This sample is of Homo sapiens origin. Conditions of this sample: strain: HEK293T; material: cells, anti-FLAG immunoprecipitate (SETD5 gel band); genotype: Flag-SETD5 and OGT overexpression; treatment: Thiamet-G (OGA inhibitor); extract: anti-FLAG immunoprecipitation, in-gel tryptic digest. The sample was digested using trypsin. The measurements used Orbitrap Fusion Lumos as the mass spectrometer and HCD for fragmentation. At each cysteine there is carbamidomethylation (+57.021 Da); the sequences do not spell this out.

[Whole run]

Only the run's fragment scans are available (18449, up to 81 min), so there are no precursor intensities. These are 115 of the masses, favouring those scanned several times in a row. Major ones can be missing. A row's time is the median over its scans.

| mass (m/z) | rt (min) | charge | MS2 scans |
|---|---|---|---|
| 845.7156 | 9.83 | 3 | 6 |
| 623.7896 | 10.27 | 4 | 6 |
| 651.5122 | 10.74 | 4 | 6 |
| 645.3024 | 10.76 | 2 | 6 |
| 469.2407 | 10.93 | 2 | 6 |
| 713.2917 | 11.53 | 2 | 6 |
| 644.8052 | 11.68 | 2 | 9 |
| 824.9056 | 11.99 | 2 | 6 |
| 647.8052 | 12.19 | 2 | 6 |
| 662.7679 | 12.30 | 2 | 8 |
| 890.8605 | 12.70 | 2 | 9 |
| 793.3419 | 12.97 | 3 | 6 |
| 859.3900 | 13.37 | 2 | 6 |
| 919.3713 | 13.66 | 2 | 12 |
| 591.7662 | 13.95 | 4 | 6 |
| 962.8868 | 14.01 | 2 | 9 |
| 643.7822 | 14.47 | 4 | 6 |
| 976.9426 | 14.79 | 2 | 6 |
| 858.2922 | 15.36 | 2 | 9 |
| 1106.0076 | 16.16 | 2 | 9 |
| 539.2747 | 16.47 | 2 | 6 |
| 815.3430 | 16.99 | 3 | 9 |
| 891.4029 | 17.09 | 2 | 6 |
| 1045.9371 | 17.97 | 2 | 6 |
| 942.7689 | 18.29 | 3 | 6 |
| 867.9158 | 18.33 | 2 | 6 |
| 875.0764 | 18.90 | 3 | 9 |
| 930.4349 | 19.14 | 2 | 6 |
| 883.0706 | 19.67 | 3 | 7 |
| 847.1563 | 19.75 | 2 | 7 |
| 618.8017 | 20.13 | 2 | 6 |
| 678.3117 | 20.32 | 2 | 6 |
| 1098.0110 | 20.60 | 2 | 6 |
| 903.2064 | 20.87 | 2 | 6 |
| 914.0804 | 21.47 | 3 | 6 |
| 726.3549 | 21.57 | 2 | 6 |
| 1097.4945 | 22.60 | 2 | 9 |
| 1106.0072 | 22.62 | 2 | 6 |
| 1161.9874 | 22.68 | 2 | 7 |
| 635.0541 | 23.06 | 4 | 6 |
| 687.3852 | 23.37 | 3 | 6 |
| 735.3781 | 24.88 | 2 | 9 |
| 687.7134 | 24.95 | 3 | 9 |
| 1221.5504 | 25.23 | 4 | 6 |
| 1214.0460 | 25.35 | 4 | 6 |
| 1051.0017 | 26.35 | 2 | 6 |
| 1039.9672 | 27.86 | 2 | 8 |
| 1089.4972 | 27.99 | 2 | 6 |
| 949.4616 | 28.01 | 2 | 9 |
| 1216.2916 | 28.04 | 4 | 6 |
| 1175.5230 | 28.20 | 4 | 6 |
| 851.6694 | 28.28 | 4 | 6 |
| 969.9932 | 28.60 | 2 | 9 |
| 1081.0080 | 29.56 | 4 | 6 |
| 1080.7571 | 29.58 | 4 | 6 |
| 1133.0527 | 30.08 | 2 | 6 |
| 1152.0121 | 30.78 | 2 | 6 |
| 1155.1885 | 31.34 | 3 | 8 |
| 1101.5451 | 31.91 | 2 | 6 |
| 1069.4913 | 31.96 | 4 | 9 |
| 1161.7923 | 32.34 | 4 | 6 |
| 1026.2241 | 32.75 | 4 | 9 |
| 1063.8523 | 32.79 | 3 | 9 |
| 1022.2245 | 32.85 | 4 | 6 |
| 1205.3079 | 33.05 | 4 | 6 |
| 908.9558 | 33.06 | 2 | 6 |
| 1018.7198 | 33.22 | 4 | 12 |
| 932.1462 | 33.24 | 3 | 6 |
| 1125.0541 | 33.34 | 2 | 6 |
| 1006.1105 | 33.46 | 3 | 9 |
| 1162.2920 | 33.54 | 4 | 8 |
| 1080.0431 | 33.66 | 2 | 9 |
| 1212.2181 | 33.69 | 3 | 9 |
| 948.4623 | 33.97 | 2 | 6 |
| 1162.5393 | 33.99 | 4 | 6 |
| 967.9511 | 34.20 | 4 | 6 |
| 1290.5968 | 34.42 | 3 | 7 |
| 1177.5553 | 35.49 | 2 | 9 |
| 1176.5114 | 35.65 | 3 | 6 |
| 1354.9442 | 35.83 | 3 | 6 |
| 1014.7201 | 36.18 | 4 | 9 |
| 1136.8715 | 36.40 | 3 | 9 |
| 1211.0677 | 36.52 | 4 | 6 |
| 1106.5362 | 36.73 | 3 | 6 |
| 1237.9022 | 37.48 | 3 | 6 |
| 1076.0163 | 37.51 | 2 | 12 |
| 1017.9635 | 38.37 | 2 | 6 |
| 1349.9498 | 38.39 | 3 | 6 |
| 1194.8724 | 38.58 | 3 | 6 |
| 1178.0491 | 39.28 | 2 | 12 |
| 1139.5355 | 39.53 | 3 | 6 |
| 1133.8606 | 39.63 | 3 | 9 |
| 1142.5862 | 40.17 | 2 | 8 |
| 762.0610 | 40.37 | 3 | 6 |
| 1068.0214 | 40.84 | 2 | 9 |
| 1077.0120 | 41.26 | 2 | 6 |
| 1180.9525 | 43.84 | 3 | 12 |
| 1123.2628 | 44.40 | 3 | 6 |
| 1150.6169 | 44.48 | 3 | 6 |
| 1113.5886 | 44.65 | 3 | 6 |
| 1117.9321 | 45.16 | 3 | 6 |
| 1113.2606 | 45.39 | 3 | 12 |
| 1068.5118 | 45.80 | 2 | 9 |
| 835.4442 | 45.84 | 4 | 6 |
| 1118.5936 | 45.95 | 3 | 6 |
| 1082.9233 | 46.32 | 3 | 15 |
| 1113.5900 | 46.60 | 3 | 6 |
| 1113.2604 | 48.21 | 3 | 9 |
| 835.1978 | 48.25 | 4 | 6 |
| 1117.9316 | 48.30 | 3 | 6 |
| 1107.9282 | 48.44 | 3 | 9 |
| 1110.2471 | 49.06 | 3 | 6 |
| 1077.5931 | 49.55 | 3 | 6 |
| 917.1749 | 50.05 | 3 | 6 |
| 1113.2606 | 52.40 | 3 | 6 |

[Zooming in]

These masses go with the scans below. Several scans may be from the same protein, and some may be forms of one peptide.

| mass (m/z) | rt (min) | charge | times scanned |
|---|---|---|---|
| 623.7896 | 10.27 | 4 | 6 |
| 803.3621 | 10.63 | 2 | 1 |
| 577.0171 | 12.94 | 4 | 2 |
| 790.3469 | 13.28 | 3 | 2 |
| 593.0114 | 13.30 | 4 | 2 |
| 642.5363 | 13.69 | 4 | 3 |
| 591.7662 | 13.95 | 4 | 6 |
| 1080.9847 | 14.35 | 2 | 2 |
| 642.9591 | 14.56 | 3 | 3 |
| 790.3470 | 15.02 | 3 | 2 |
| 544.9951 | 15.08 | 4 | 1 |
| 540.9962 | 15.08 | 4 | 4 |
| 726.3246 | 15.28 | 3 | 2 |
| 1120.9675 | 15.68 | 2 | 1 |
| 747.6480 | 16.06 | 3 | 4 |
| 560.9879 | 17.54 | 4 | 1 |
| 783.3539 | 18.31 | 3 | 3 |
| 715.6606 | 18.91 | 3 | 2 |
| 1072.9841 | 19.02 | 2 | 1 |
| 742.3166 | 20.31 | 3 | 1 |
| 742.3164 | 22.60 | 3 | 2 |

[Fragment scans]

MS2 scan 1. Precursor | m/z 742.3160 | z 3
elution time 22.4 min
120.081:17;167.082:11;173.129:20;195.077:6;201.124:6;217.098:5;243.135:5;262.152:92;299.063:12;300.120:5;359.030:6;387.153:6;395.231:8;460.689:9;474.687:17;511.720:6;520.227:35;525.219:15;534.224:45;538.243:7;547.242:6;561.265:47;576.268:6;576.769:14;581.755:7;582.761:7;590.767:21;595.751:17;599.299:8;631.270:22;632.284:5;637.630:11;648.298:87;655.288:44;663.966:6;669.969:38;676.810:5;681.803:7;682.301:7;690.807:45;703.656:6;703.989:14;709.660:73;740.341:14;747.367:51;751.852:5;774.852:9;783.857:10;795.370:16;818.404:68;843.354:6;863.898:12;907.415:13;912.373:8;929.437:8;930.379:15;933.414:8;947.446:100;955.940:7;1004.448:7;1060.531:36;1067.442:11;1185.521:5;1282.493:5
Leading candidate: FS[Phospho]PSHSSMSHLEAVSPSDSR, probability 95%
From: Histone-lysine N-methyltransferase SETD5 (SETD5, Q9C0A6)
Identified fragments:
262.152: y2
561.265: y5
648.298: y6
747.367: y7
818.404: y8
947.446: y9
1060.531: y10
599.299: y11^2+
751.852: y14^2+
795.370: y15^2+
863.898: y16^2+
907.415: y17^2+
955.940: y18^2+
637.630: y18^3+
631.270: y6-17
929.437: y9-18
217.098: b2-98
538.243: b5-98
843.354: b8-98
930.379: b9-98
1067.442: b10-98
534.224: b10-98^2+
590.767: b11-98^2+
655.288: b12-98^2+
690.807: b13-98^2+
740.341: b14-98^2+
783.857: b15-98^2+
933.414: b18-98^2+
709.660: parent-98^3+
243.135: int(LE)
300.120: int(PSD)
387.153: int(SPSD)
120.081: imm(F)

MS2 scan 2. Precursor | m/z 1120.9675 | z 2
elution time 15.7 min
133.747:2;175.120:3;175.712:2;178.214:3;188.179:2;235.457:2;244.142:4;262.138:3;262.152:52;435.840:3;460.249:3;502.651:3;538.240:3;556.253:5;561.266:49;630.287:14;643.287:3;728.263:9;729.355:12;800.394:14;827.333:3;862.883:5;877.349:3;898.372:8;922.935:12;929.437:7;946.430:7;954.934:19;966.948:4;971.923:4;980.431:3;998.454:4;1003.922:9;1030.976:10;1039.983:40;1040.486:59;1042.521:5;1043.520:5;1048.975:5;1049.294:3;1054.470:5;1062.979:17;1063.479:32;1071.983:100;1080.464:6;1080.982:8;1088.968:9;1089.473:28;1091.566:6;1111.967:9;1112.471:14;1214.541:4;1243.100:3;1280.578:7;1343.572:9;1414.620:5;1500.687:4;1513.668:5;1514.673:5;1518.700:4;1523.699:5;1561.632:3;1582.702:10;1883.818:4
Leading candidate: FSPSHSSM[Oxidation]SHLEAVS[Phospho]PSDSR, probability 98%
From: Histone-lysine N-methyltransferase SETD5 (SETD5, Q9C0A6)
Identified fragments:
175.120: y1
262.152: y2
561.266: y5
728.263: y6
827.333: y7
898.372: y8
1003.922: y18^2+
556.253: b5
643.287: b6
877.349: b8
1214.541: b11
1343.572: b12
1414.620: b13
1513.668: b14
244.142: y2-18
630.287: y6-98
729.355: y7-98
800.394: y8-98
929.437: y9-98
1042.521: y10-98
1500.687: y14-98
862.883: y16-98^2+
954.934: y18-98^2+
971.923: y18-64^2+
998.454: y19-98^2+
538.240: b5-18
1582.702: b15-98
1071.983: parent-98^2+
1088.968: parent-64^2+
1111.967: parent-18^2+
1112.471: parent-17^2+
1043.520: y10-98 isotope
1514.673: b14 isotope

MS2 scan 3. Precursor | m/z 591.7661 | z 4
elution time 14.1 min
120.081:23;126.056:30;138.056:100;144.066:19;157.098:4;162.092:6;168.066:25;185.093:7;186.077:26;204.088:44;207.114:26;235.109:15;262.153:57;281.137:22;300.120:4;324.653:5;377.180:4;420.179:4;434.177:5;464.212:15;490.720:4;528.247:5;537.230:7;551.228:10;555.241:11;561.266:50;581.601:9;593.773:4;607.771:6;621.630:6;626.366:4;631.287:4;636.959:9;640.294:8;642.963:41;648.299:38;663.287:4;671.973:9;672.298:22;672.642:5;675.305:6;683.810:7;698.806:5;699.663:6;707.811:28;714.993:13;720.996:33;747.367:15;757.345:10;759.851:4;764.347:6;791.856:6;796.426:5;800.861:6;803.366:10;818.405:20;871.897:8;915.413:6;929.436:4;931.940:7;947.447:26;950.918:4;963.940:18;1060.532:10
Leading candidate: FSPSHSSM[Oxidation]SHLEAVSPSDSR and O-linked sugar of composition HexNAc1 (+203.079 Da), position not fixed by the fragments, probability 90%
From: Histone-lysine N-methyltransferase SETD5 (SETD5, Q9C0A6)
Identified fragments:
262.153: y2
377.180: y3
464.212: y4
561.266: y5
281.137: y5^2+
648.299: y6
324.653: y6^2+
747.367: y7
818.405: y8
947.447: y9
1060.532: y10
759.851: y14^2+
803.366: y15^2+
871.897: y16^2+
581.601: y16^3+
915.413: y17^2+
963.940: y18^2+
642.963: y18^3+
671.973: y19^3+
235.109: b2
551.228: b10^2+
607.771: b11^2+
672.298: b12^2+
707.811: b13^2+
757.345: b14^2+
800.861: b15^2+
929.436: y9-18
931.940: y18-64^2+
663.287: b12-18^2+
698.806: b13-18^2+
791.856: b15-18^2+
207.114: a2
138.056: HexNAc fragment oxonium
144.066: HexNAc fragment oxonium
168.066: HexNAc-2H2O oxonium
186.077: HexNAc-H2O oxonium
204.088: HexNAc oxonium
720.996: Y0^3+
157.098: int(SP-28)
185.093: int(SP)
300.120: int(PSD)
120.081: imm(F)

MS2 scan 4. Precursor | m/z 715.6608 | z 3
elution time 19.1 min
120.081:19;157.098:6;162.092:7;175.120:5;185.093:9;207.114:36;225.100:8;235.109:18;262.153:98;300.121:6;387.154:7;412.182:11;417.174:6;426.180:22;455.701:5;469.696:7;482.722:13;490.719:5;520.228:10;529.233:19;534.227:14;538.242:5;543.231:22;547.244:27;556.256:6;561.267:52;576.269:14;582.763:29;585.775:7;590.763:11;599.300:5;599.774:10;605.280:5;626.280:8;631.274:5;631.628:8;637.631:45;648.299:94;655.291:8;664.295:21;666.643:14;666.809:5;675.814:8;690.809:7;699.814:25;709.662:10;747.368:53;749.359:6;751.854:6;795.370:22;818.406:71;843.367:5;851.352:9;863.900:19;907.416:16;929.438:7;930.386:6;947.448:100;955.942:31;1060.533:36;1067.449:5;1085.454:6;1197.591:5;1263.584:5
Compared with scan 1, this peptide measures about 79.97 Da lighter. Shared peaks include scan 1's y10, y11^2+, y14^2+, y15^2+, y16^2+, y17^2+, y18^2+ and y18^3+.
Leading candidate: FSPSHSSMSHLEAVSPSDSR, probability 99%
From: Histone-lysine N-methyltransferase SETD5 (SETD5, Q9C0A6)
Identified fragments:
175.120: y1
262.153: y2
561.267: y5
648.299: y6
747.368: y7
818.406: y8
947.448: y9
1060.533: y10
1197.591: y11
599.300: y11^2+
751.854: y14^2+
795.370: y15^2+
863.900: y16^2+
907.416: y17^2+
605.280: y17^3+
955.942: y18^2+
637.631: y18^3+
666.643: y19^3+
235.109: b2
556.256: b5
1085.454: b10
543.231: b10^2+
599.774: b11^2+
664.295: b12^2+
699.814: b13^2+
631.274: y6-17
929.438: y9-18
538.242: b5-18
930.386: b9-18
1067.449: b10-18
534.227: b10-18^2+
590.763: b11-18^2+
655.291: b12-18^2+
690.809: b13-18^2+
207.114: a2
709.662: parent-18^3+
157.098: int(SP-28)
185.093: int(SP)
225.100: int(SH)
300.121: int(PSD)
387.154: int(SPSD)
120.081: imm(F)

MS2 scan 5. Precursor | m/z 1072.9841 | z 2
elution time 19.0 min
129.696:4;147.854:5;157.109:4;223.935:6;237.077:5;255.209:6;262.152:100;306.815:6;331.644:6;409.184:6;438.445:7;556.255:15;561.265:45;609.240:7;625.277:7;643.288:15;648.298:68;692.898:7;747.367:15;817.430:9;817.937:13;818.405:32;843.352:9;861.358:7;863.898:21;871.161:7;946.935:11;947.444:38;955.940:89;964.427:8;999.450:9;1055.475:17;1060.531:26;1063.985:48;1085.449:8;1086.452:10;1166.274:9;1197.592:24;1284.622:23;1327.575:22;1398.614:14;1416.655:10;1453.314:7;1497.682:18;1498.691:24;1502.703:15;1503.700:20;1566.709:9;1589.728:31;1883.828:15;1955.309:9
The same neutral mass as scan 4, in a different charge state and at about the same time. The peaks in common include scan 4's y6, y7, y8, y9, y10, y11, y16^2+ and y18^2+.
Leading candidate: FSPSHSSMSHLEAVSPSDSR, probability 99%
From: Histone-lysine N-methyltransferase SETD5 (SETD5, Q9C0A6)
Identified fragments:
262.152: y2
561.265: y5
648.298: y6
747.367: y7
818.405: y8
947.444: y9
1060.531: y10
1197.592: y11
1284.622: y12
1502.703: y14
1589.728: y15
863.898: y16^2+
955.940: y18^2+
999.450: y19^2+
556.255: b5
643.288: b6
861.358: b8
1085.449: b10
1327.575: b12
1398.614: b13
1497.682: b14
1883.828: b18
157.109: y1-18
946.935: y18-18^2+
625.277: b6-18
843.352: b8-18
1566.709: b15-18
1063.985: parent-18^2+
409.184: int(SPSH)
1086.452: b10 isotope
1498.691: b14 isotope
1503.700: y14 isotope

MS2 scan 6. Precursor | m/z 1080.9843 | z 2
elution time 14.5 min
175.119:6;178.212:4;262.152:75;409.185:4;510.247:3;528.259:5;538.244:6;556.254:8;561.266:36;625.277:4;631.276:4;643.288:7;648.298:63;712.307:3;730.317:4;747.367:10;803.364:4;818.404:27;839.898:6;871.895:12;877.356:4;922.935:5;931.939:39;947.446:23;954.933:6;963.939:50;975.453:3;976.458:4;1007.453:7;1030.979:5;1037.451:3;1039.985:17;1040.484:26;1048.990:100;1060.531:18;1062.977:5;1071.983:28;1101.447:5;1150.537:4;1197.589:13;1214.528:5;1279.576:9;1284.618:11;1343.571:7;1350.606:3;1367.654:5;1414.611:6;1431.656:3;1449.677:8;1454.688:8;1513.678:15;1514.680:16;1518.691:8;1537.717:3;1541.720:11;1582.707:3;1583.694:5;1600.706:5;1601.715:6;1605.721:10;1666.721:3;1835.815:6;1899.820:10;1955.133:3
Compared with scan 4, the neutral mass is about 15.99 Da heavier. Recurring here: scan 4's y2, y5, y6, y7, y8, y9, y10 and y11. Shifted by that mass, divided by the ion's charge: scan 4's b10 to 1101.447, y15^2+ to 803.364, y16^2+ to 871.895, y18^2+ to 963.939.
Leading candidate: FSPSHSSM[Oxidation]SHLEAVSPSDSR, probability 99%
From: Histone-lysine N-methyltransferase SETD5 (SETD5, Q9C0A6)
Identified fragments:
175.119: y1
262.152: y2
561.266: y5
648.298: y6
747.367: y7
818.404: y8
947.446: y9
1060.531: y10
1197.589: y11
1284.618: y12
1431.656: y13
1518.691: y14
1605.721: y15
803.364: y15^2+
871.895: y16^2+
963.939: y18^2+
1007.453: y19^2+
556.254: b5
643.288: b6
730.317: b7
877.356: b8
1101.447: b10
1214.528: b11
1343.571: b12
1414.611: b13
1513.678: b14
1600.706: b15
1899.820: b18
631.276: y6-17
1367.654: y13-64
1454.688: y14-64
1541.720: y15-64
839.898: y16-64^2+
931.939: y18-64^2+
954.933: y18-18^2+
975.453: y19-64^2+
538.244: b5-18
625.277: b6-18
712.307: b7-18
1037.451: b10-64
1150.537: b11-64
1279.576: b12-64
1350.606: b13-64
1449.677: b14-64
1582.707: b15-18
1835.815: b18-64
528.259: a5
1048.990: parent-64^2+
1071.983: parent-18^2+
409.185: int(SPSH)
1514.680: b14 isotope
1601.715: b15 isotope

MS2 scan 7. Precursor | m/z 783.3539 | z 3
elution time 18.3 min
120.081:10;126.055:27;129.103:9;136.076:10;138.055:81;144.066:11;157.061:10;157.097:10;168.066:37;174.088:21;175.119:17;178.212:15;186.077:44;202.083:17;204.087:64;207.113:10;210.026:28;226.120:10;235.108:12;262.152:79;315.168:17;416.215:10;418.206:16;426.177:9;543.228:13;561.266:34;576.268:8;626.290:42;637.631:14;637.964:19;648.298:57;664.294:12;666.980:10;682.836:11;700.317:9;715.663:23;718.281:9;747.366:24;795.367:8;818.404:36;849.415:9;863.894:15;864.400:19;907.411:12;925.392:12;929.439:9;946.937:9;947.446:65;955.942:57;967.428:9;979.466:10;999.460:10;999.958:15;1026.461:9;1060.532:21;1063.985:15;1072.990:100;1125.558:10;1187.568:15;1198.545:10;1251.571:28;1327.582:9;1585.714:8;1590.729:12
Leading candidate: FSPSHSSMSHLEAVSPSDSR with O-linked sugar of composition HexNAc1 (+203.079 Da) (unlocalised), probability 90%
From: Histone-lysine N-methyltransferase SETD5 (SETD5, Q9C0A6)
Identified fragments:
175.119: y1
262.152: y2
561.266: y5
648.298: y6
747.366: y7
818.404: y8
947.446: y9
1060.532: y10
795.367: y15^2+
863.894: y16^2+
907.411: y17^2+
955.942: y18^2+
637.631: y18^3+
999.460: y19^2+
235.108: b2
543.228: b10^2+
1198.545: b11
1327.582: b12
664.294: b12^2+
929.439: y9-18
946.937: y18-18^2+
207.113: a2
138.055: HexNAc fragment oxonium
144.066: HexNAc fragment oxonium
168.066: HexNAc-2H2O oxonium
186.077: HexNAc-H2O oxonium
204.087: HexNAc oxonium
715.663: Y0^3+
1072.990: Y0^2+
120.081: imm(F)
637.964: y18^3+ isotope
864.400: y16^2+ isotope
999.958: y19^2+ isotope

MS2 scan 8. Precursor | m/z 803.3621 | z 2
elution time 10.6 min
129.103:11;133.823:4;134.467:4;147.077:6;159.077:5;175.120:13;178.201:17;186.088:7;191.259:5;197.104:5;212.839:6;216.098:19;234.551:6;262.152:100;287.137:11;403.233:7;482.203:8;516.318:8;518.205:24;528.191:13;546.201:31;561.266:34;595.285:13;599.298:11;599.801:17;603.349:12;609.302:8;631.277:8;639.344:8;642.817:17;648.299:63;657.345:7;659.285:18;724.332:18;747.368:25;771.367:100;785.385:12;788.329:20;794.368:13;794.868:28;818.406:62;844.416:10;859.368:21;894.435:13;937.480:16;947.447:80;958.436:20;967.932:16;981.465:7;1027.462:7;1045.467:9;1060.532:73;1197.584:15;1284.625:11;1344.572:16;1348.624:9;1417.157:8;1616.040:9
Relative to scan 6, the neutral mass is about 555.24 Da lighter. Shared peaks include scan 6's y5, y6, y7, y8, y9, y10, y11 and y12. Moved by the same mass: scan 6's b10 to 546.201 (b5 here), b11 to 659.285 (b6 here), b12 to 788.329 (b7 here), b13 to 859.368 (b8 here), b14 to 958.436 (b9 here).
Leading candidate: SSM[Oxidation]SHLEAVSPSDSR, probability 99%
From: Histone-lysine N-methyltransferase SETD5 (SETD5, Q9C0A6)
Identified fragments:
175.120: y1
262.152: y2
561.266: y5
648.299: y6
747.368: y7
818.406: y8
947.447: y9
1060.532: y10
1197.584: y11
599.298: y11^2+
1284.625: y12
642.817: y12^2+
546.201: b5
659.285: b6
788.329: b7
859.368: b8
958.436: b9
1045.467: b10
1344.572: b13
631.277: y6-17
482.203: b5-64
528.191: b5-18
595.285: b6-64
724.332: b7-64
894.435: b9-64
981.465: b10-64
1027.462: b10-18
147.077: a2
518.205: a5
771.367: parent-64^2+
794.368: parent-18^2+

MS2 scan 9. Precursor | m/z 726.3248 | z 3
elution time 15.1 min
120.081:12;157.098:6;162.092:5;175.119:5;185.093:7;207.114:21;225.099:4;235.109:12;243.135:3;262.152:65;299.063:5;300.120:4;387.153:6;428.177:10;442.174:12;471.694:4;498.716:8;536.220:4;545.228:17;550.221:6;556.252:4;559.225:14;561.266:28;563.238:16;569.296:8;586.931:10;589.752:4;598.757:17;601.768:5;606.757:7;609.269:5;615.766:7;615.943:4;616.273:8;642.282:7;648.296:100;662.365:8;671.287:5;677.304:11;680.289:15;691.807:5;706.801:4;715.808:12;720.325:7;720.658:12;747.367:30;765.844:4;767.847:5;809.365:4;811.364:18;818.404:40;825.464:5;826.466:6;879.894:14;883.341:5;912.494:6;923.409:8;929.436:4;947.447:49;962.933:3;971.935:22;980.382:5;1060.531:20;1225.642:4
Against scan 4, the neutral mass is about 31.99 Da heavier. Shared peaks include that scan's y1, y2, y5, y6, y7, y8, y9 and y10. Moved by the same mass, divided by the ion's charge: that scan's b10^2+ to 559.225, b11^2+ to 615.766, b12^2+ to 680.289, b13^2+ to 715.808, y14^2+ to 767.847.
Leading candidate: FSPSHSSM[Dioxidation]SHLEAVSPSDSR, probability 90%
From: Histone-lysine N-methyltransferase SETD5 (SETD5, Q9C0A6)
Identified fragments:
175.119: y1
262.152: y2
561.266: y5
648.296: y6
747.367: y7
818.404: y8
947.447: y9
1060.531: y10
767.847: y14^2+
811.364: y15^2+
879.894: y16^2+
923.409: y17^2+
615.943: y17^3+
971.935: y18^2+
677.304: y19^3+
235.109: b2
556.252: b5
980.382: b9
559.225: b10^2+
615.766: b11^2+
680.289: b12^2+
715.808: b13^2+
929.436: y9-18
962.933: y18-18^2+
550.221: b10-18^2+
606.757: b11-18^2+
671.287: b12-18^2+
706.801: b13-18^2+
207.114: a2
720.325: parent-18^3+
720.658: parent-17^3+
157.098: int(SP-28)
185.093: int(SP)
225.099: int(SH)
243.135: int(LE)
300.120: int(PSD)
387.153: int(SPSD)
120.081: imm(F)
616.273: y17^3+ isotope

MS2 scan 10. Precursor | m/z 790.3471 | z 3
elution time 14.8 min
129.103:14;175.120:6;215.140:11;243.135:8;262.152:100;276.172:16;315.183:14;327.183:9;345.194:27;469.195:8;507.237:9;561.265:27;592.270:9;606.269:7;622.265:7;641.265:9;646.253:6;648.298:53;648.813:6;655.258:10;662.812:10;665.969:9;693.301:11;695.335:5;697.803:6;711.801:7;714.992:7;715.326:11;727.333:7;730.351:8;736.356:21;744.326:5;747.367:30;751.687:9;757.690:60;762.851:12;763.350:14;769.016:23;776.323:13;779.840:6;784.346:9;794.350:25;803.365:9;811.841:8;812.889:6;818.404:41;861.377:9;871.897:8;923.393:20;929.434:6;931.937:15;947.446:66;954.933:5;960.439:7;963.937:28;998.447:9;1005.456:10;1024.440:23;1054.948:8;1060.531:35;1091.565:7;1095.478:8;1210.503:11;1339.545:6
Against scan 2, the neutral mass is about 128.10 Da heavier. The peaks in common include that scan's y1, y2 and y5.
Leading candidate: KFS[Phospho]PSHSSM[Oxidation]SHLEAVSPSDSR, probability 85% / KFS[Phospho]PSHSSMSH[Oxidation]LEAVSPSDSR, probability 5%
Localization is not certain.
From: Histone-lysine N-methyltransferase SETD5 (SETD5, Q9C0A6)
Identified fragments under the best match:
175.120: y1
262.152: y2
561.265: y5
648.298: y6
747.367: y7
818.404: y8
947.446: y9
1060.531: y10
803.365: y15^2+
871.897: y16^2+
963.937: y18^2+
276.172: b2
655.258: b11^2+
711.801: b12^2+
776.323: b13^2+
811.841: b14^2+
861.377: b15^2+
929.434: y9-18
931.937: y18-64^2+
954.933: y18-18^2+
998.447: y19-98^2+
345.194: b3-98
606.269: b11-98^2+
646.253: b11-18^2+
662.812: b12-98^2+
727.333: b13-98^2+
762.851: b14-98^2+
1005.456: b19-98^2+
757.690: parent-98^3+
769.016: parent-64^3+
784.346: parent-18^3+
215.140: int(LE-28)
243.135: int(LE)
763.350: b14-98^2+ isotope

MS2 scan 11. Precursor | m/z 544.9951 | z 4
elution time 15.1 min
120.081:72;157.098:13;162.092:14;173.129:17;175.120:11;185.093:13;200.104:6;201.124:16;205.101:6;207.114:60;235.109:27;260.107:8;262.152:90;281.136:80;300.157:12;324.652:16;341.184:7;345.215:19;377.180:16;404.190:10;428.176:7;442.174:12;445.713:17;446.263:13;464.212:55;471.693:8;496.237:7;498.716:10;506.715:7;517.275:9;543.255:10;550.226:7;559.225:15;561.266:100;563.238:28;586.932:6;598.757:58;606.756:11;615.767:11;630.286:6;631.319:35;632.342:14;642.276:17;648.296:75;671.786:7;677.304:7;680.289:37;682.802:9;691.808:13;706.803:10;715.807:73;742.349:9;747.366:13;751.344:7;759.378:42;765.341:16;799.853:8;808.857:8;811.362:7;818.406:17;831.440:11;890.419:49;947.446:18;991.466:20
Compared with scan 6, the neutral mass is about 16.00 Da heavier. Shared peaks include scan 6's y1, y2, y5, y6, y7, y8 and y9. Shifted by that mass, divided by the ion's charge: that scan's y15^2+ to 811.362.
Leading candidate: FSPSHSSM[Oxidation]SH[Oxidation]LEAVSPSDSR, probability 55% / FSPSH[Oxidation]SSM[Oxidation]SHLEAVSPSDSR, probability 10%
Localization is not certain.
From: Histone-lysine N-methyltransferase SETD5 (SETD5, Q9C0A6), if the peptide is right
Identified fragments under the best match:
175.120: y1
262.152: y2
377.180: y3
464.212: y4
561.266: y5
281.136: y5^2+
648.296: y6
324.652: y6^2+
747.366: y7
818.406: y8
947.446: y9
811.362: y15^2+
586.932: y16^3+
677.304: y19^3+
235.109: b2
559.225: b10^2+
615.767: b11^2+
680.289: b12^2+
715.807: b13^2+
765.341: b14^2+
808.857: b15^2+
543.255: y5-18
630.286: y6-18
606.756: b11-18^2+
706.803: b13-18^2+
799.853: b15-18^2+
207.114: a2
157.098: int(SP-28)
185.093: int(SP)
300.157: int(EAV)
120.081: imm(F)

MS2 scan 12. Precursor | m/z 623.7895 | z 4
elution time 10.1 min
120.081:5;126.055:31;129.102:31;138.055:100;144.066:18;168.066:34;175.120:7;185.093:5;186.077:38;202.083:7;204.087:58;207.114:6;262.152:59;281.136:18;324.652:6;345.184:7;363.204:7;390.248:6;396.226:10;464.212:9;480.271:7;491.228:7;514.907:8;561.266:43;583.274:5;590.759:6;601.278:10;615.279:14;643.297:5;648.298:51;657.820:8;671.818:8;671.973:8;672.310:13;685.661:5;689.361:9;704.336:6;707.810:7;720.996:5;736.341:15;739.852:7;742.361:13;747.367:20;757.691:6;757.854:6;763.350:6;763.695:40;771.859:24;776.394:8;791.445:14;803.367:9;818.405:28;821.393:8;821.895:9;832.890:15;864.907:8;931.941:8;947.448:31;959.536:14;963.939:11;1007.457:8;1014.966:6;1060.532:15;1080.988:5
Leading candidate: KFSPSHSSM[Oxidation]SHLEAVSPSDSR with O-linked sugar of composition HexNAc1 (+203.079 Da) (unlocalised), probability 90%
From: Histone-lysine N-methyltransferase SETD5 (SETD5, Q9C0A6)
Identified fragments:
175.120: y1
262.152: y2
464.212: y4
561.266: y5
281.136: y5^2+
648.298: y6
324.652: y6^2+
747.367: y7
818.405: y8
947.448: y9
1060.532: y10
803.367: y15^2+
963.939: y18^2+
1007.457: y19^2+
671.973: y19^3+
1080.988: y20^2+
720.996: y20^3+
363.204: b3
615.279: b11^2+
671.818: b12^2+
736.341: b13^2+
491.228: b13^3+
771.859: b14^2+
514.907: b14^3+
821.393: b15^2+
864.907: b16^2+
931.941: y18-64^2+
763.350: b14-17^2+
138.055: HexNAc fragment oxonium
144.066: HexNAc fragment oxonium
168.066: HexNAc-2H2O oxonium
186.077: HexNAc-H2O oxonium
204.087: HexNAc oxonium
763.695: Y0^3+
185.093: int(SP)
120.081: imm(F)
672.310: y19^3+ isotope
821.895: b15^2+ isotope

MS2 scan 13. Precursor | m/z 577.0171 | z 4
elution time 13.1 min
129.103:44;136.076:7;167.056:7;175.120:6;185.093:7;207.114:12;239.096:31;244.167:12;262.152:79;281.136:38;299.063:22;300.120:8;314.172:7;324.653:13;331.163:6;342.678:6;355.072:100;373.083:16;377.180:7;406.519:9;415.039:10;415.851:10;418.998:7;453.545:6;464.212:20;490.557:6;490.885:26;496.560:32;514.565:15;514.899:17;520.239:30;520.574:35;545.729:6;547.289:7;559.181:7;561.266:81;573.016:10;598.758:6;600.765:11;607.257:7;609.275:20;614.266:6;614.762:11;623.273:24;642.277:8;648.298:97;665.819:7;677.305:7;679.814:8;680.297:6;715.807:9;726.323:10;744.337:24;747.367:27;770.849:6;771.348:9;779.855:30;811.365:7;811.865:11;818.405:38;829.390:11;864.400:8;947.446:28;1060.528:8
Compared with scan 9, the neutral mass is about 128.09 Da heavier. Recurring here: that scan's y5, y6, y7, y8, y9, y10, y15^2+ and y19^3+. Shifted by that mass, divided by the ion's charge: that scan's b10^2+ to 623.273 (b11^2+ here), b11^2+ to 679.814 (b12^2+ here), b12^2+ to 744.337 (b13^2+ here), b13^2+ to 779.855 (b14^2+ here).
Leading candidate: KFSPSHSSM[Dioxidation]SHLEAVSPSDSR, probability 85%
From: Histone-lysine N-methyltransferase SETD5 (SETD5, Q9C0A6)
Identified fragments:
175.120: y1
262.152: y2
377.180: y3
464.212: y4
561.266: y5
281.136: y5^2+
648.298: y6
324.653: y6^2+
747.367: y7
818.405: y8
947.446: y9
1060.528: y10
811.365: y15^2+
677.305: y19^3+
726.323: y20^3+
547.289: b5
342.678: b6^2+
623.273: b11^2+
415.851: b11^3+
679.814: b12^2+
453.545: b12^3+
744.337: b13^2+
496.560: b13^3+
779.855: b14^2+
520.239: b14^3+
829.390: b15^2+
614.266: b11-18^2+
614.762: b11-17^2+
770.849: b14-18^2+
771.348: b14-17^2+
864.400: b16-17^2+
185.093: int(SP)
300.120: int(PSD)
314.172: int(LEA)
520.574: b14^3+ isotope
811.865: y15^2+ isotope

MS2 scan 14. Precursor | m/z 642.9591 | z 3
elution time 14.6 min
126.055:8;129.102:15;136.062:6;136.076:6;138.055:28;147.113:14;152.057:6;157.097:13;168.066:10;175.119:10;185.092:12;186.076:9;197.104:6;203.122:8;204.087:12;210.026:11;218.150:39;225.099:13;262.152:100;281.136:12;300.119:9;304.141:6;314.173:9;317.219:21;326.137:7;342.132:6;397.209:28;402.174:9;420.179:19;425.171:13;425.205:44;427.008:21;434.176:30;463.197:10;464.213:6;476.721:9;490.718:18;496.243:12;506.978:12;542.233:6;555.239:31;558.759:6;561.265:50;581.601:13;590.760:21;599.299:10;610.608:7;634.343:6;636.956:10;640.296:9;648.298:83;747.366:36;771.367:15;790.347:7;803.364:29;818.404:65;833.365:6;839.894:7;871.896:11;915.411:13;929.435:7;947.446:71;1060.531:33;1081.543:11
Relative to scan 6, this peptide measures about 234.10 Da lighter. Shared peaks include that scan's y5, y6, y7, y8, y9, y10, y15^2+ and y16^2+.
Leading candidate: PSHSSM[Oxidation]SHLEAVSPSDSR, probability 98%
From: Histone-lysine N-methyltransferase SETD5 (SETD5, Q9C0A6)
Identified fragments:
175.119: y1
262.152: y2
464.213: y4
561.265: y5
281.136: y5^2+
648.298: y6
747.366: y7
818.404: y8
947.446: y9
1060.531: y10
599.299: y11^2+
803.364: y15^2+
871.896: y16^2+
581.601: y16^3+
915.411: y17^2+
610.608: y17^3+
185.092: b2
434.176: b8^2+
490.718: b9^2+
555.239: b10^2+
590.760: b11^2+
640.296: b12^2+
833.365: b16^2+
929.435: y9-18
771.367: y15-64^2+
839.894: y16-64^2+
304.141: b3-18
425.171: b8-18^2+
157.097: a2
636.956: parent-18^3+
197.104: int(SH-28)
225.099: int(SH)
300.119: int(PSD)
314.173: int(LEA)

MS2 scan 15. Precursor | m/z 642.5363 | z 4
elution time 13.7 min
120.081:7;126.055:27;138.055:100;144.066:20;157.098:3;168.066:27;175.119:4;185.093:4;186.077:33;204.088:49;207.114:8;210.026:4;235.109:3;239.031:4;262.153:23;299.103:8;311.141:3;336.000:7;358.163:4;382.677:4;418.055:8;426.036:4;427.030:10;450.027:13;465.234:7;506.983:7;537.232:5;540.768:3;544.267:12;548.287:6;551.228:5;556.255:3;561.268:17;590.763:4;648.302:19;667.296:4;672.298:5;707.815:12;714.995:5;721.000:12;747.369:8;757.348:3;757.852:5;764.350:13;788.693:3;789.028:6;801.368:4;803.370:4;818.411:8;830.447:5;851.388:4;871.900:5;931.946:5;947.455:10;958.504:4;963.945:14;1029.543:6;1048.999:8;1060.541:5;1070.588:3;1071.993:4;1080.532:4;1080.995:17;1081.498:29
Leading candidate: FSPSHSSM[Oxidation]SHLEAVSPSDSR plus O-linked sugar of composition HexNAc2 (+406.159 Da), site not determined, probability 90%
From: Histone-lysine N-methyltransferase SETD5 (SETD5, Q9C0A6)
Identified fragments:
175.119: y1
262.153: y2
561.268: y5
648.302: y6
747.369: y7
818.411: y8
947.455: y9
1060.541: y10
803.370: y15^2+
871.900: y16^2+
963.945: y18^2+
235.109: b2
556.255: b5
551.228: b10^2+
672.298: b12^2+
707.815: b13^2+
757.348: b14^2+
931.946: y18-64^2+
207.114: a2
138.055: HexNAc fragment oxonium
144.066: HexNAc fragment oxonium
168.066: HexNAc-2H2O oxonium
186.077: HexNAc-H2O oxonium
204.088: HexNAc oxonium
721.000: Y0^3+
788.693: Y1^3+
1080.995: Y0^2+
157.098: int(SP-28)
185.093: int(SP)
120.081: imm(F)
757.852: b14^2+ isotope
789.028: Y1^3+ isotope
1081.498: Y0^2+ isotope

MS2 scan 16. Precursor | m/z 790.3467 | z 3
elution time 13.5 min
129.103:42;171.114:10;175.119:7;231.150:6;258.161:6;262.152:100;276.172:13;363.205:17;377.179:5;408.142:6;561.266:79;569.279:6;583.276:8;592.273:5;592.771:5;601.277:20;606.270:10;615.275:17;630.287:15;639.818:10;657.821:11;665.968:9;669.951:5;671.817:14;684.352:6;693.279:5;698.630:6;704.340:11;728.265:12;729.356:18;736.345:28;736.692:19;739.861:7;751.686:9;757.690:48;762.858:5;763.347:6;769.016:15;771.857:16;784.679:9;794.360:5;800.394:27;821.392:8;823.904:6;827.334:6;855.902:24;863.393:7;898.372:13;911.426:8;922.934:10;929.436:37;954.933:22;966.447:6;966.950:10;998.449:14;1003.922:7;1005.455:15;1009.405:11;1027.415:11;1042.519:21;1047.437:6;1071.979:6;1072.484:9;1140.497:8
Same precursor as scan 10. A modification may sit on another residue here, which would move the fragments between the two sites. The peaks in common include scan 10's b2, y1, y2 and y5.
Leading candidate: KFSPSHSSM[Oxidation]SHLEAVS[Phospho]PSDSR, probability 90% / KFSPSHSSMSH[Oxidation]LEAVS[Phospho]PSDSR, probability 5%
Localization is not certain.
From: Histone-lysine N-methyltransferase SETD5 (SETD5, Q9C0A6)
Identified fragments under the best match:
175.119: y1
262.152: y2
377.179: y3
561.266: y5
728.265: y6
827.334: y7
898.372: y8
1027.415: y9
1140.497: y10
1003.922: y18^2+
1047.437: y19^2+
698.630: y19^3+
276.172: b2
363.205: b3
684.352: b6
1005.455: b9
615.275: b11^2+
671.817: b12^2+
736.345: b13^2+
771.857: b14^2+
821.392: b15^2+
630.287: y6-98
729.356: y7-98
800.394: y8-98
929.436: y9-98
1009.405: y9-18
1042.519: y10-98
794.360: y15-98^2+
954.933: y18-98^2+
998.449: y19-98^2+
1071.979: y20-98^2+
258.161: b2-18
606.270: b11-18^2+
762.858: b14-18^2+
763.347: b14-17^2+
855.902: b16-98^2+
757.690: parent-98^3+
769.016: parent-64^3+
784.679: parent-17^3+
171.114: int(AV)
1072.484: y20-98^2+ isotope

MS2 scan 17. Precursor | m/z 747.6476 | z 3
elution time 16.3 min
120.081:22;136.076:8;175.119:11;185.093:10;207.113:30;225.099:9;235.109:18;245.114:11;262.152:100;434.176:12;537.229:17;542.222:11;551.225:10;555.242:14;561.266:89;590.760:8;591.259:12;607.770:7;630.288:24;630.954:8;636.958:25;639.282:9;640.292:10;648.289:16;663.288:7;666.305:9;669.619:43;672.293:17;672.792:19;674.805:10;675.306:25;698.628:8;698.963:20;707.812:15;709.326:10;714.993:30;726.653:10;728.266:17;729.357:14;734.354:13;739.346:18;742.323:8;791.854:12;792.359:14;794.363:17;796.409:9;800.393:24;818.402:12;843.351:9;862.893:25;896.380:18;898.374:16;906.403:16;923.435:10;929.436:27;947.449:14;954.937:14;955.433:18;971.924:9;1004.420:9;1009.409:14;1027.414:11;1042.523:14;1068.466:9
The same neutral mass as scan 2, in a different charge state. Shared peaks include that scan's y1, y2, y5, y6 and y8.
Leading candidate: FSPSHSSM[Oxidation]SHLEAVS[Phospho]PSDSR, probability 95%
From: Histone-lysine N-methyltransferase SETD5 (SETD5, Q9C0A6)
Identified fragments:
175.119: y1
262.152: y2
561.266: y5
728.266: y6
898.374: y8
1027.414: y9
639.282: y11^2+
843.351: y15^2+
669.619: y18^3+
698.628: y19^3+
235.109: b2
551.225: b10^2+
607.770: b11^2+
672.293: b12^2+
707.812: b13^2+
630.288: y6-98
729.357: y7-98
800.393: y8-98
929.436: y9-98
1009.409: y9-18
1042.523: y10-98
794.363: y15-98^2+
862.893: y16-98^2+
906.403: y17-98^2+
954.937: y18-98^2+
542.222: b10-18^2+
663.288: b12-18^2+
791.854: b15-98^2+
207.113: a2
714.993: parent-98^3+
185.093: int(SP)
225.099: int(SH)
120.081: imm(F)
672.792: b12^2+ isotope
698.963: y19^3+ isotope
792.359: b15-98^2+ isotope
955.433: y18-98^2+ isotope

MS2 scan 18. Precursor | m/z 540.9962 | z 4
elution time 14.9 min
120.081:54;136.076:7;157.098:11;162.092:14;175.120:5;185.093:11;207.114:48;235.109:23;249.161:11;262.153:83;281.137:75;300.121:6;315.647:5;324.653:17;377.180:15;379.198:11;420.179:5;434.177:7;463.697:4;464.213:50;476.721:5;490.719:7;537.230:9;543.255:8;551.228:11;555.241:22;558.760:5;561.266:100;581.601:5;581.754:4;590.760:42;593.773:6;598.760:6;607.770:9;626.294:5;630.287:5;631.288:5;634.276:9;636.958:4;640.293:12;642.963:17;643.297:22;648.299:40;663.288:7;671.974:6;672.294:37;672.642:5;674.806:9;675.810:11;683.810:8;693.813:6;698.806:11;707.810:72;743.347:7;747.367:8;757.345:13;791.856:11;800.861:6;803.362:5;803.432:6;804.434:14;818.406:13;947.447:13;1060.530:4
The same neutral mass as scan 6, at another charge and at about the same time. Recurring here: scan 6's y2, y5, y6, y7, y8, y9, y10 and y15^2+.
Leading candidate: FSPSHSSM[Oxidation]SHLEAVSPSDSR, probability 99%
From: Histone-lysine N-methyltransferase SETD5 (SETD5, Q9C0A6)
Identified fragments:
175.120: y1
262.153: y2
377.180: y3
464.213: y4
561.266: y5
281.137: y5^2+
648.299: y6
324.653: y6^2+
747.367: y7
818.406: y8
947.447: y9
1060.530: y10
803.362: y15^2+
581.601: y16^3+
642.963: y18^3+
671.974: y19^3+
235.109: b2
551.228: b10^2+
607.770: b11^2+
672.294: b12^2+
707.810: b13^2+
757.345: b14^2+
800.861: b15^2+
543.255: y5-18
630.287: y6-18
315.647: y6-18^2+
598.760: b11-18^2+
663.288: b12-18^2+
698.806: b13-18^2+
791.856: b15-18^2+
207.114: a2
157.098: int(SP-28)
185.093: int(SP)
300.121: int(PSD)
120.081: imm(F)
643.297: y18^3+ isotope

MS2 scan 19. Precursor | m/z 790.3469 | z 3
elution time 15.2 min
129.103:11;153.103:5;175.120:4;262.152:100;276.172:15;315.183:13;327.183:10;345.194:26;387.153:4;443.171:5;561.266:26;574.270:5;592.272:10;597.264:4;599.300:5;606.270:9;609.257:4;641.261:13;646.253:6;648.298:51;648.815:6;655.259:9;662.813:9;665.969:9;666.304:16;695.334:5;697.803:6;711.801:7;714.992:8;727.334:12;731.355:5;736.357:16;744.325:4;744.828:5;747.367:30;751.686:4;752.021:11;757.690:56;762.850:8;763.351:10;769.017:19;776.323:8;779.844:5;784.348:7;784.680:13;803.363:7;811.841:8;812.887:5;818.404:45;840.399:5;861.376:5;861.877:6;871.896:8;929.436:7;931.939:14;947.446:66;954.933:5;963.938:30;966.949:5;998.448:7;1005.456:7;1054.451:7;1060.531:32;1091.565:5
Same precursor as scan 10 and at about the same time. The peaks in common include scan 10's y6, y7, y8, y9, y10, y15^2+, y16^2+ and y18^2+.
Leading candidate: KFS[Phospho]PSHSSM[Oxidation]SHLEAVSPSDSR, probability 95%
From: Histone-lysine N-methyltransferase SETD5 (SETD5, Q9C0A6)
Identified fragments:
175.120: y1
262.152: y2
561.266: y5
648.298: y6
747.367: y7
818.404: y8
947.446: y9
1060.531: y10
599.300: y11^2+
803.363: y15^2+
871.896: y16^2+
963.938: y18^2+
276.172: b2
443.171: b3
655.259: b11^2+
711.801: b12^2+
776.323: b13^2+
811.841: b14^2+
861.376: b15^2+
1054.451: b19^2+
929.436: y9-18
931.939: y18-64^2+
954.933: y18-18^2+
998.448: y19-98^2+
345.194: b3-98
840.399: b8-98
606.270: b11-98^2+
646.253: b11-18^2+
662.813: b12-98^2+
727.334: b13-98^2+
762.850: b14-98^2+
1005.456: b19-98^2+
757.690: parent-98^3+
769.017: parent-64^3+
784.348: parent-18^3+
784.680: parent-17^3+
387.153: int(SPSD)
763.351: b14-98^2+ isotope
861.877: b15^2+ isotope

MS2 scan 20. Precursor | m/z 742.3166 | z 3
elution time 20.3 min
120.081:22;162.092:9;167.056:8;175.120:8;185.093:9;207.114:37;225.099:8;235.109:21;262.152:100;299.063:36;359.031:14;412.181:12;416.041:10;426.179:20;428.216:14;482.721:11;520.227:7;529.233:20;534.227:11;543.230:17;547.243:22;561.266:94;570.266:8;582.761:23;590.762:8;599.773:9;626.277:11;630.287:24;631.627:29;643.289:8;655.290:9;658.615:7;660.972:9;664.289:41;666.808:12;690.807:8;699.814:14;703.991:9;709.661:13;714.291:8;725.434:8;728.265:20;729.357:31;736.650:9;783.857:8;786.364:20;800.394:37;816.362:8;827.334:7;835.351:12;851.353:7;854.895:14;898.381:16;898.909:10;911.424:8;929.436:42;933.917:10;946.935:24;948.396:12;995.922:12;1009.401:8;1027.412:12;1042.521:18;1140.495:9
Against scan 2, this peptide measures about 15.99 Da lighter. Recurring here: scan 2's b6, y1, y2, y5, y6 and y7. Moved by the same mass, divided by the ion's charge: that scan's y18^2+ to 995.922.
Leading candidate: FSPSHSSMSHLEAVS[Phospho]PSDSR, probability 99%
From: Histone-lysine N-methyltransferase SETD5 (SETD5, Q9C0A6)
Identified fragments:
175.120: y1
262.152: y2
561.266: y5
728.265: y6
827.334: y7
1027.412: y9
1140.495: y10
835.351: y15^2+
995.922: y18^2+
235.109: b2
643.289: b6
948.396: b9
543.230: b10^2+
599.773: b11^2+
664.289: b12^2+
699.814: b13^2+
630.287: y6-98
729.357: y7-98
800.394: y8-98
929.436: y9-98
1009.401: y9-18
1042.521: y10-98
786.364: y15-98^2+
854.895: y16-98^2+
946.935: y18-98^2+
534.227: b10-18^2+
590.762: b11-18^2+
655.290: b12-18^2+
690.807: b13-18^2+
783.857: b15-98^2+
207.114: a2
709.661: parent-98^3+
736.650: parent-17^3+
185.093: int(SP)
225.099: int(SH)
120.081: imm(F)

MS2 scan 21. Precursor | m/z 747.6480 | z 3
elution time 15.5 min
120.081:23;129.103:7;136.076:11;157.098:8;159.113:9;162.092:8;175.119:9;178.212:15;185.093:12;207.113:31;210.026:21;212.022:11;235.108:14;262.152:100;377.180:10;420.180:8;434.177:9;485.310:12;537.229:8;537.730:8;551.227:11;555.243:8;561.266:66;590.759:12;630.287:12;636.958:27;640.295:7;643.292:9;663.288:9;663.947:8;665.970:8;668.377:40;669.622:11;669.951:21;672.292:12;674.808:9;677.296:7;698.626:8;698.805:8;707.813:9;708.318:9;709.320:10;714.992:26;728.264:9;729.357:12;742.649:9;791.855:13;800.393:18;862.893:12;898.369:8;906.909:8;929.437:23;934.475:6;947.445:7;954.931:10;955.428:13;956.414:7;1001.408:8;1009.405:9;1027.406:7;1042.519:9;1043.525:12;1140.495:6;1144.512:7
Same precursor as scan 17. Shared peaks include scan 17's b13^2+, y1, y2, y5, y6, y8, y9 and y19^3+.
Leading candidate: FSPSHSSM[Oxidation]SHLEAVS[Phospho]PSDSR, probability 85% / FSPSHSSMSH[Oxidation]LEAVS[Phospho]PSDSR, probability 10%
Localization is not certain.
From: Histone-lysine N-methyltransferase SETD5 (SETD5, Q9C0A6)
Identified fragments under the best match:
175.119: y1
262.152: y2
377.180: y3
561.266: y5
728.264: y6
898.369: y8
1027.406: y9
1140.495: y10
698.626: y19^3+
235.108: b2
643.292: b6
551.227: b10^2+
672.292: b12^2+
707.813: b13^2+
630.287: y6-98
729.357: y7-98
800.393: y8-98
929.437: y9-98
1009.405: y9-18
1042.519: y10-98
862.893: y16-98^2+
954.931: y18-98^2+
663.288: b12-18^2+
698.805: b13-18^2+
791.855: b15-98^2+
207.113: a2
714.992: parent-98^3+
157.098: int(SP-28)
185.093: int(SP)
120.081: imm(F)
708.318: b13^2+ isotope
955.428: y18-98^2+ isotope

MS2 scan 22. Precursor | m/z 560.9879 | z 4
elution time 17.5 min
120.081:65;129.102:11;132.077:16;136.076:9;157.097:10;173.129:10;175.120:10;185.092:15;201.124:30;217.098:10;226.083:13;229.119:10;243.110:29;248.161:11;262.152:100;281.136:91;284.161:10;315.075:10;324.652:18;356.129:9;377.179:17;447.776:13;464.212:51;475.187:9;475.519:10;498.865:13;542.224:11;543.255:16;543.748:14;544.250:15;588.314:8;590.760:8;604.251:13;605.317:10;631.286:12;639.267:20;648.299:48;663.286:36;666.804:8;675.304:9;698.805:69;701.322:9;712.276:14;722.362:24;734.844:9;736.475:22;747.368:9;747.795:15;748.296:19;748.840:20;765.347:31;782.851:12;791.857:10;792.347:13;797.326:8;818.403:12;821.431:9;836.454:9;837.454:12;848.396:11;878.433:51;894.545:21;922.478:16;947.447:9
Same neutral mass as scan 21, at another charge, but 2 min later. A modification may sit on another residue here, which would move the fragments between the two sites. Recurring here: that scan's y1, y2 and y3.
Leading candidate: FS[Phospho]PSHSSM[Oxidation]SHLEAVSPSDSR, probability 70% / FS[Phospho]PSH[Oxidation]SSMSHLEAVSPSDSR, probability 5% / FS[Phospho]PSHSSMSH[Oxidation]LEAVSPSDSR, probability 5%
Localization is not certain.
From: Histone-lysine N-methyltransferase SETD5 (SETD5, Q9C0A6), if the peptide is right
Identified fragments under the best match:
175.120: y1
262.152: y2
377.179: y3
464.212: y4
281.136: y5^2+
648.299: y6
324.652: y6^2+
747.368: y7
818.403: y8
947.447: y9
315.075: b2
712.276: b12^2+
475.187: b12^3+
747.795: b13^2+
498.865: b13^3+
797.326: b14^2+
543.255: y5-18
217.098: b2-98
542.224: b10-98^2+
663.286: b12-98^2+
698.805: b13-98^2+
791.857: b15-98^2+
157.097: int(PS-28)
185.092: int(PS)
284.161: int(VSP)
120.081: imm(F)
475.519: b12^3+ isotope
748.296: b13^2+ isotope

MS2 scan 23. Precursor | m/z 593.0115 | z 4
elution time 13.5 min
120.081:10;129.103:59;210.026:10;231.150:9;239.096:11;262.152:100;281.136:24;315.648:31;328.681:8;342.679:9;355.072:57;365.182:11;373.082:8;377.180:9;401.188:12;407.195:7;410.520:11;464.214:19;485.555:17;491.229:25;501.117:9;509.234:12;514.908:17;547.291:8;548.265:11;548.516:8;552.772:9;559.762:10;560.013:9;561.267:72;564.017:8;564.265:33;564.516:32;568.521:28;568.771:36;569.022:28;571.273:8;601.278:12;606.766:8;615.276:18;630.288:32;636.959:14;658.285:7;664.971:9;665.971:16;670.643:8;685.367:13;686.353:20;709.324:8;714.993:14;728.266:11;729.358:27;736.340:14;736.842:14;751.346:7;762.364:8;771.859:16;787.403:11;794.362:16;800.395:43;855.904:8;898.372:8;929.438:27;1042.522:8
The same neutral mass as scan 16, at another charge and at about the same time. Recurring here: that scan's b11^2+, b13^2+, b14^2+, y2, y3, y5, y6 and y8.
Leading candidate: KFSPSHSSM[Oxidation]SHLEAVS[Phospho]PSDSR, probability 90% / KFSPSHSSMSH[Oxidation]LEAVS[Phospho]PSDSR, probability 10%
Localization is not certain.
From: Histone-lysine N-methyltransferase SETD5 (SETD5, Q9C0A6)
Identified fragments under the best match:
262.152: y2
377.180: y3
464.214: y4
561.267: y5
281.136: y5^2+
728.266: y6
898.372: y8
547.291: b5
342.679: b6^2+
615.276: b11^2+
410.520: b11^3+
736.340: b13^2+
491.229: b13^3+
771.859: b14^2+
514.908: b14^3+
630.288: y6-98
315.648: y6-98^2+
729.358: y7-98
365.182: y7-98^2+
800.395: y8-98
929.438: y9-98
1042.522: y10-98
794.362: y15-98^2+
606.766: b11-17^2+
855.904: b16-98^2+
568.521: parent-98^4+
120.081: imm(F)
568.771: parent-98^4+ isotope
569.022: parent-98^4+ 2nd isotope
736.842: b13^2+ isotope

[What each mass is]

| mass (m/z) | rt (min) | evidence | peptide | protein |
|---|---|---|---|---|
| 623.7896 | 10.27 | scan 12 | KFSPSHSSM[Oxidation]SHLEAVSPSDSR with O-linked sugar of composition HexNAc1 (+203.079 Da) (unlocalised) | SETD5 |
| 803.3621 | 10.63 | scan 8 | SSM[Oxidation]SHLEAVSPSDSR | SETD5 |
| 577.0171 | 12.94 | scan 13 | KFSPSHSSM[Dioxidation]SHLEAVSPSDSR | SETD5 |
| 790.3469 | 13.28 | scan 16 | KFSPSHSSM[Oxidation]SHLEAVS[Phospho]PSDSR (site uncertain) | SETD5 |
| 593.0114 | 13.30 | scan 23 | KFSPSHSSM[Oxidation]SHLEAVS[Phospho]PSDSR (site uncertain) | SETD5 |
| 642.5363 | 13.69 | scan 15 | FSPSHSSM[Oxidation]SHLEAVSPSDSR, carrying O-linked sugar of composition HexNAc2 (+406.159 Da) at an undetermined site | SETD5 |
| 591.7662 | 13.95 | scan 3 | FSPSHSSM[Oxidation]SHLEAVSPSDSR, carrying O-linked sugar of composition HexNAc1 (+203.079 Da) at an undetermined site | SETD5 |
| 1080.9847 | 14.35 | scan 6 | FSPSHSSM[Oxidation]SHLEAVSPSDSR | SETD5 |
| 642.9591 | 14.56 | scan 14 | PSHSSM[Oxidation]SHLEAVSPSDSR | SETD5 |
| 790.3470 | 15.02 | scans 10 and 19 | KFS[Phospho]PSHSSM[Oxidation]SHLEAVSPSDSR | SETD5 |
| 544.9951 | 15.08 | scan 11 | FSPSHSSM[Oxidation]SH[Oxidation]LEAVSPSDSR (uncertain) | SETD5, if the peptide is right |
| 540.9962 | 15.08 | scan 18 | FSPSHSSM[Oxidation]SHLEAVSPSDSR | SETD5 |
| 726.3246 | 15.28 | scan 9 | FSPSHSSM[Dioxidation]SHLEAVSPSDSR | SETD5 |
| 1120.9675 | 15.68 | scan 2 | FSPSHSSM[Oxidation]SHLEAVS[Phospho]PSDSR | SETD5 |
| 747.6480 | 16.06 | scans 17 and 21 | FSPSHSSM[Oxidation]SHLEAVS[Phospho]PSDSR | SETD5 |
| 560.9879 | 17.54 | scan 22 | FS[Phospho]PSHSSM[Oxidation]SHLEAVSPSDSR (uncertain) | SETD5, if the peptide is right |
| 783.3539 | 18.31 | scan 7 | FSPSHSSMSHLEAVSPSDSR, carrying O-linked sugar of composition HexNAc1 (+203.079 Da) at an undetermined site | SETD5 |
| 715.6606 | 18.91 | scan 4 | FSPSHSSMSHLEAVSPSDSR | SETD5 |
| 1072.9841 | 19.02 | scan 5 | FSPSHSSMSHLEAVSPSDSR | SETD5 |
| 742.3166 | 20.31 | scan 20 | FSPSHSSMSHLEAVS[Phospho]PSDSR | SETD5 |
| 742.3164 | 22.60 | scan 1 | FS[Phospho]PSHSSMSHLEAVSPSDSR | SETD5 |

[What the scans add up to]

- Scans 1, 2, 3, 4, 5, 6, 7, 8, 9, 10, 12, 13, 14, 15, 16, 17, 18, 19, 20, 21 and 23: 4 peptides of Histone-lysine N-methyltransferase SETD5 (SETD5, Q9C0A6). These scans cover residues 1129-1149 of its 1442 residues. Scans 11 and 22 may belong here too.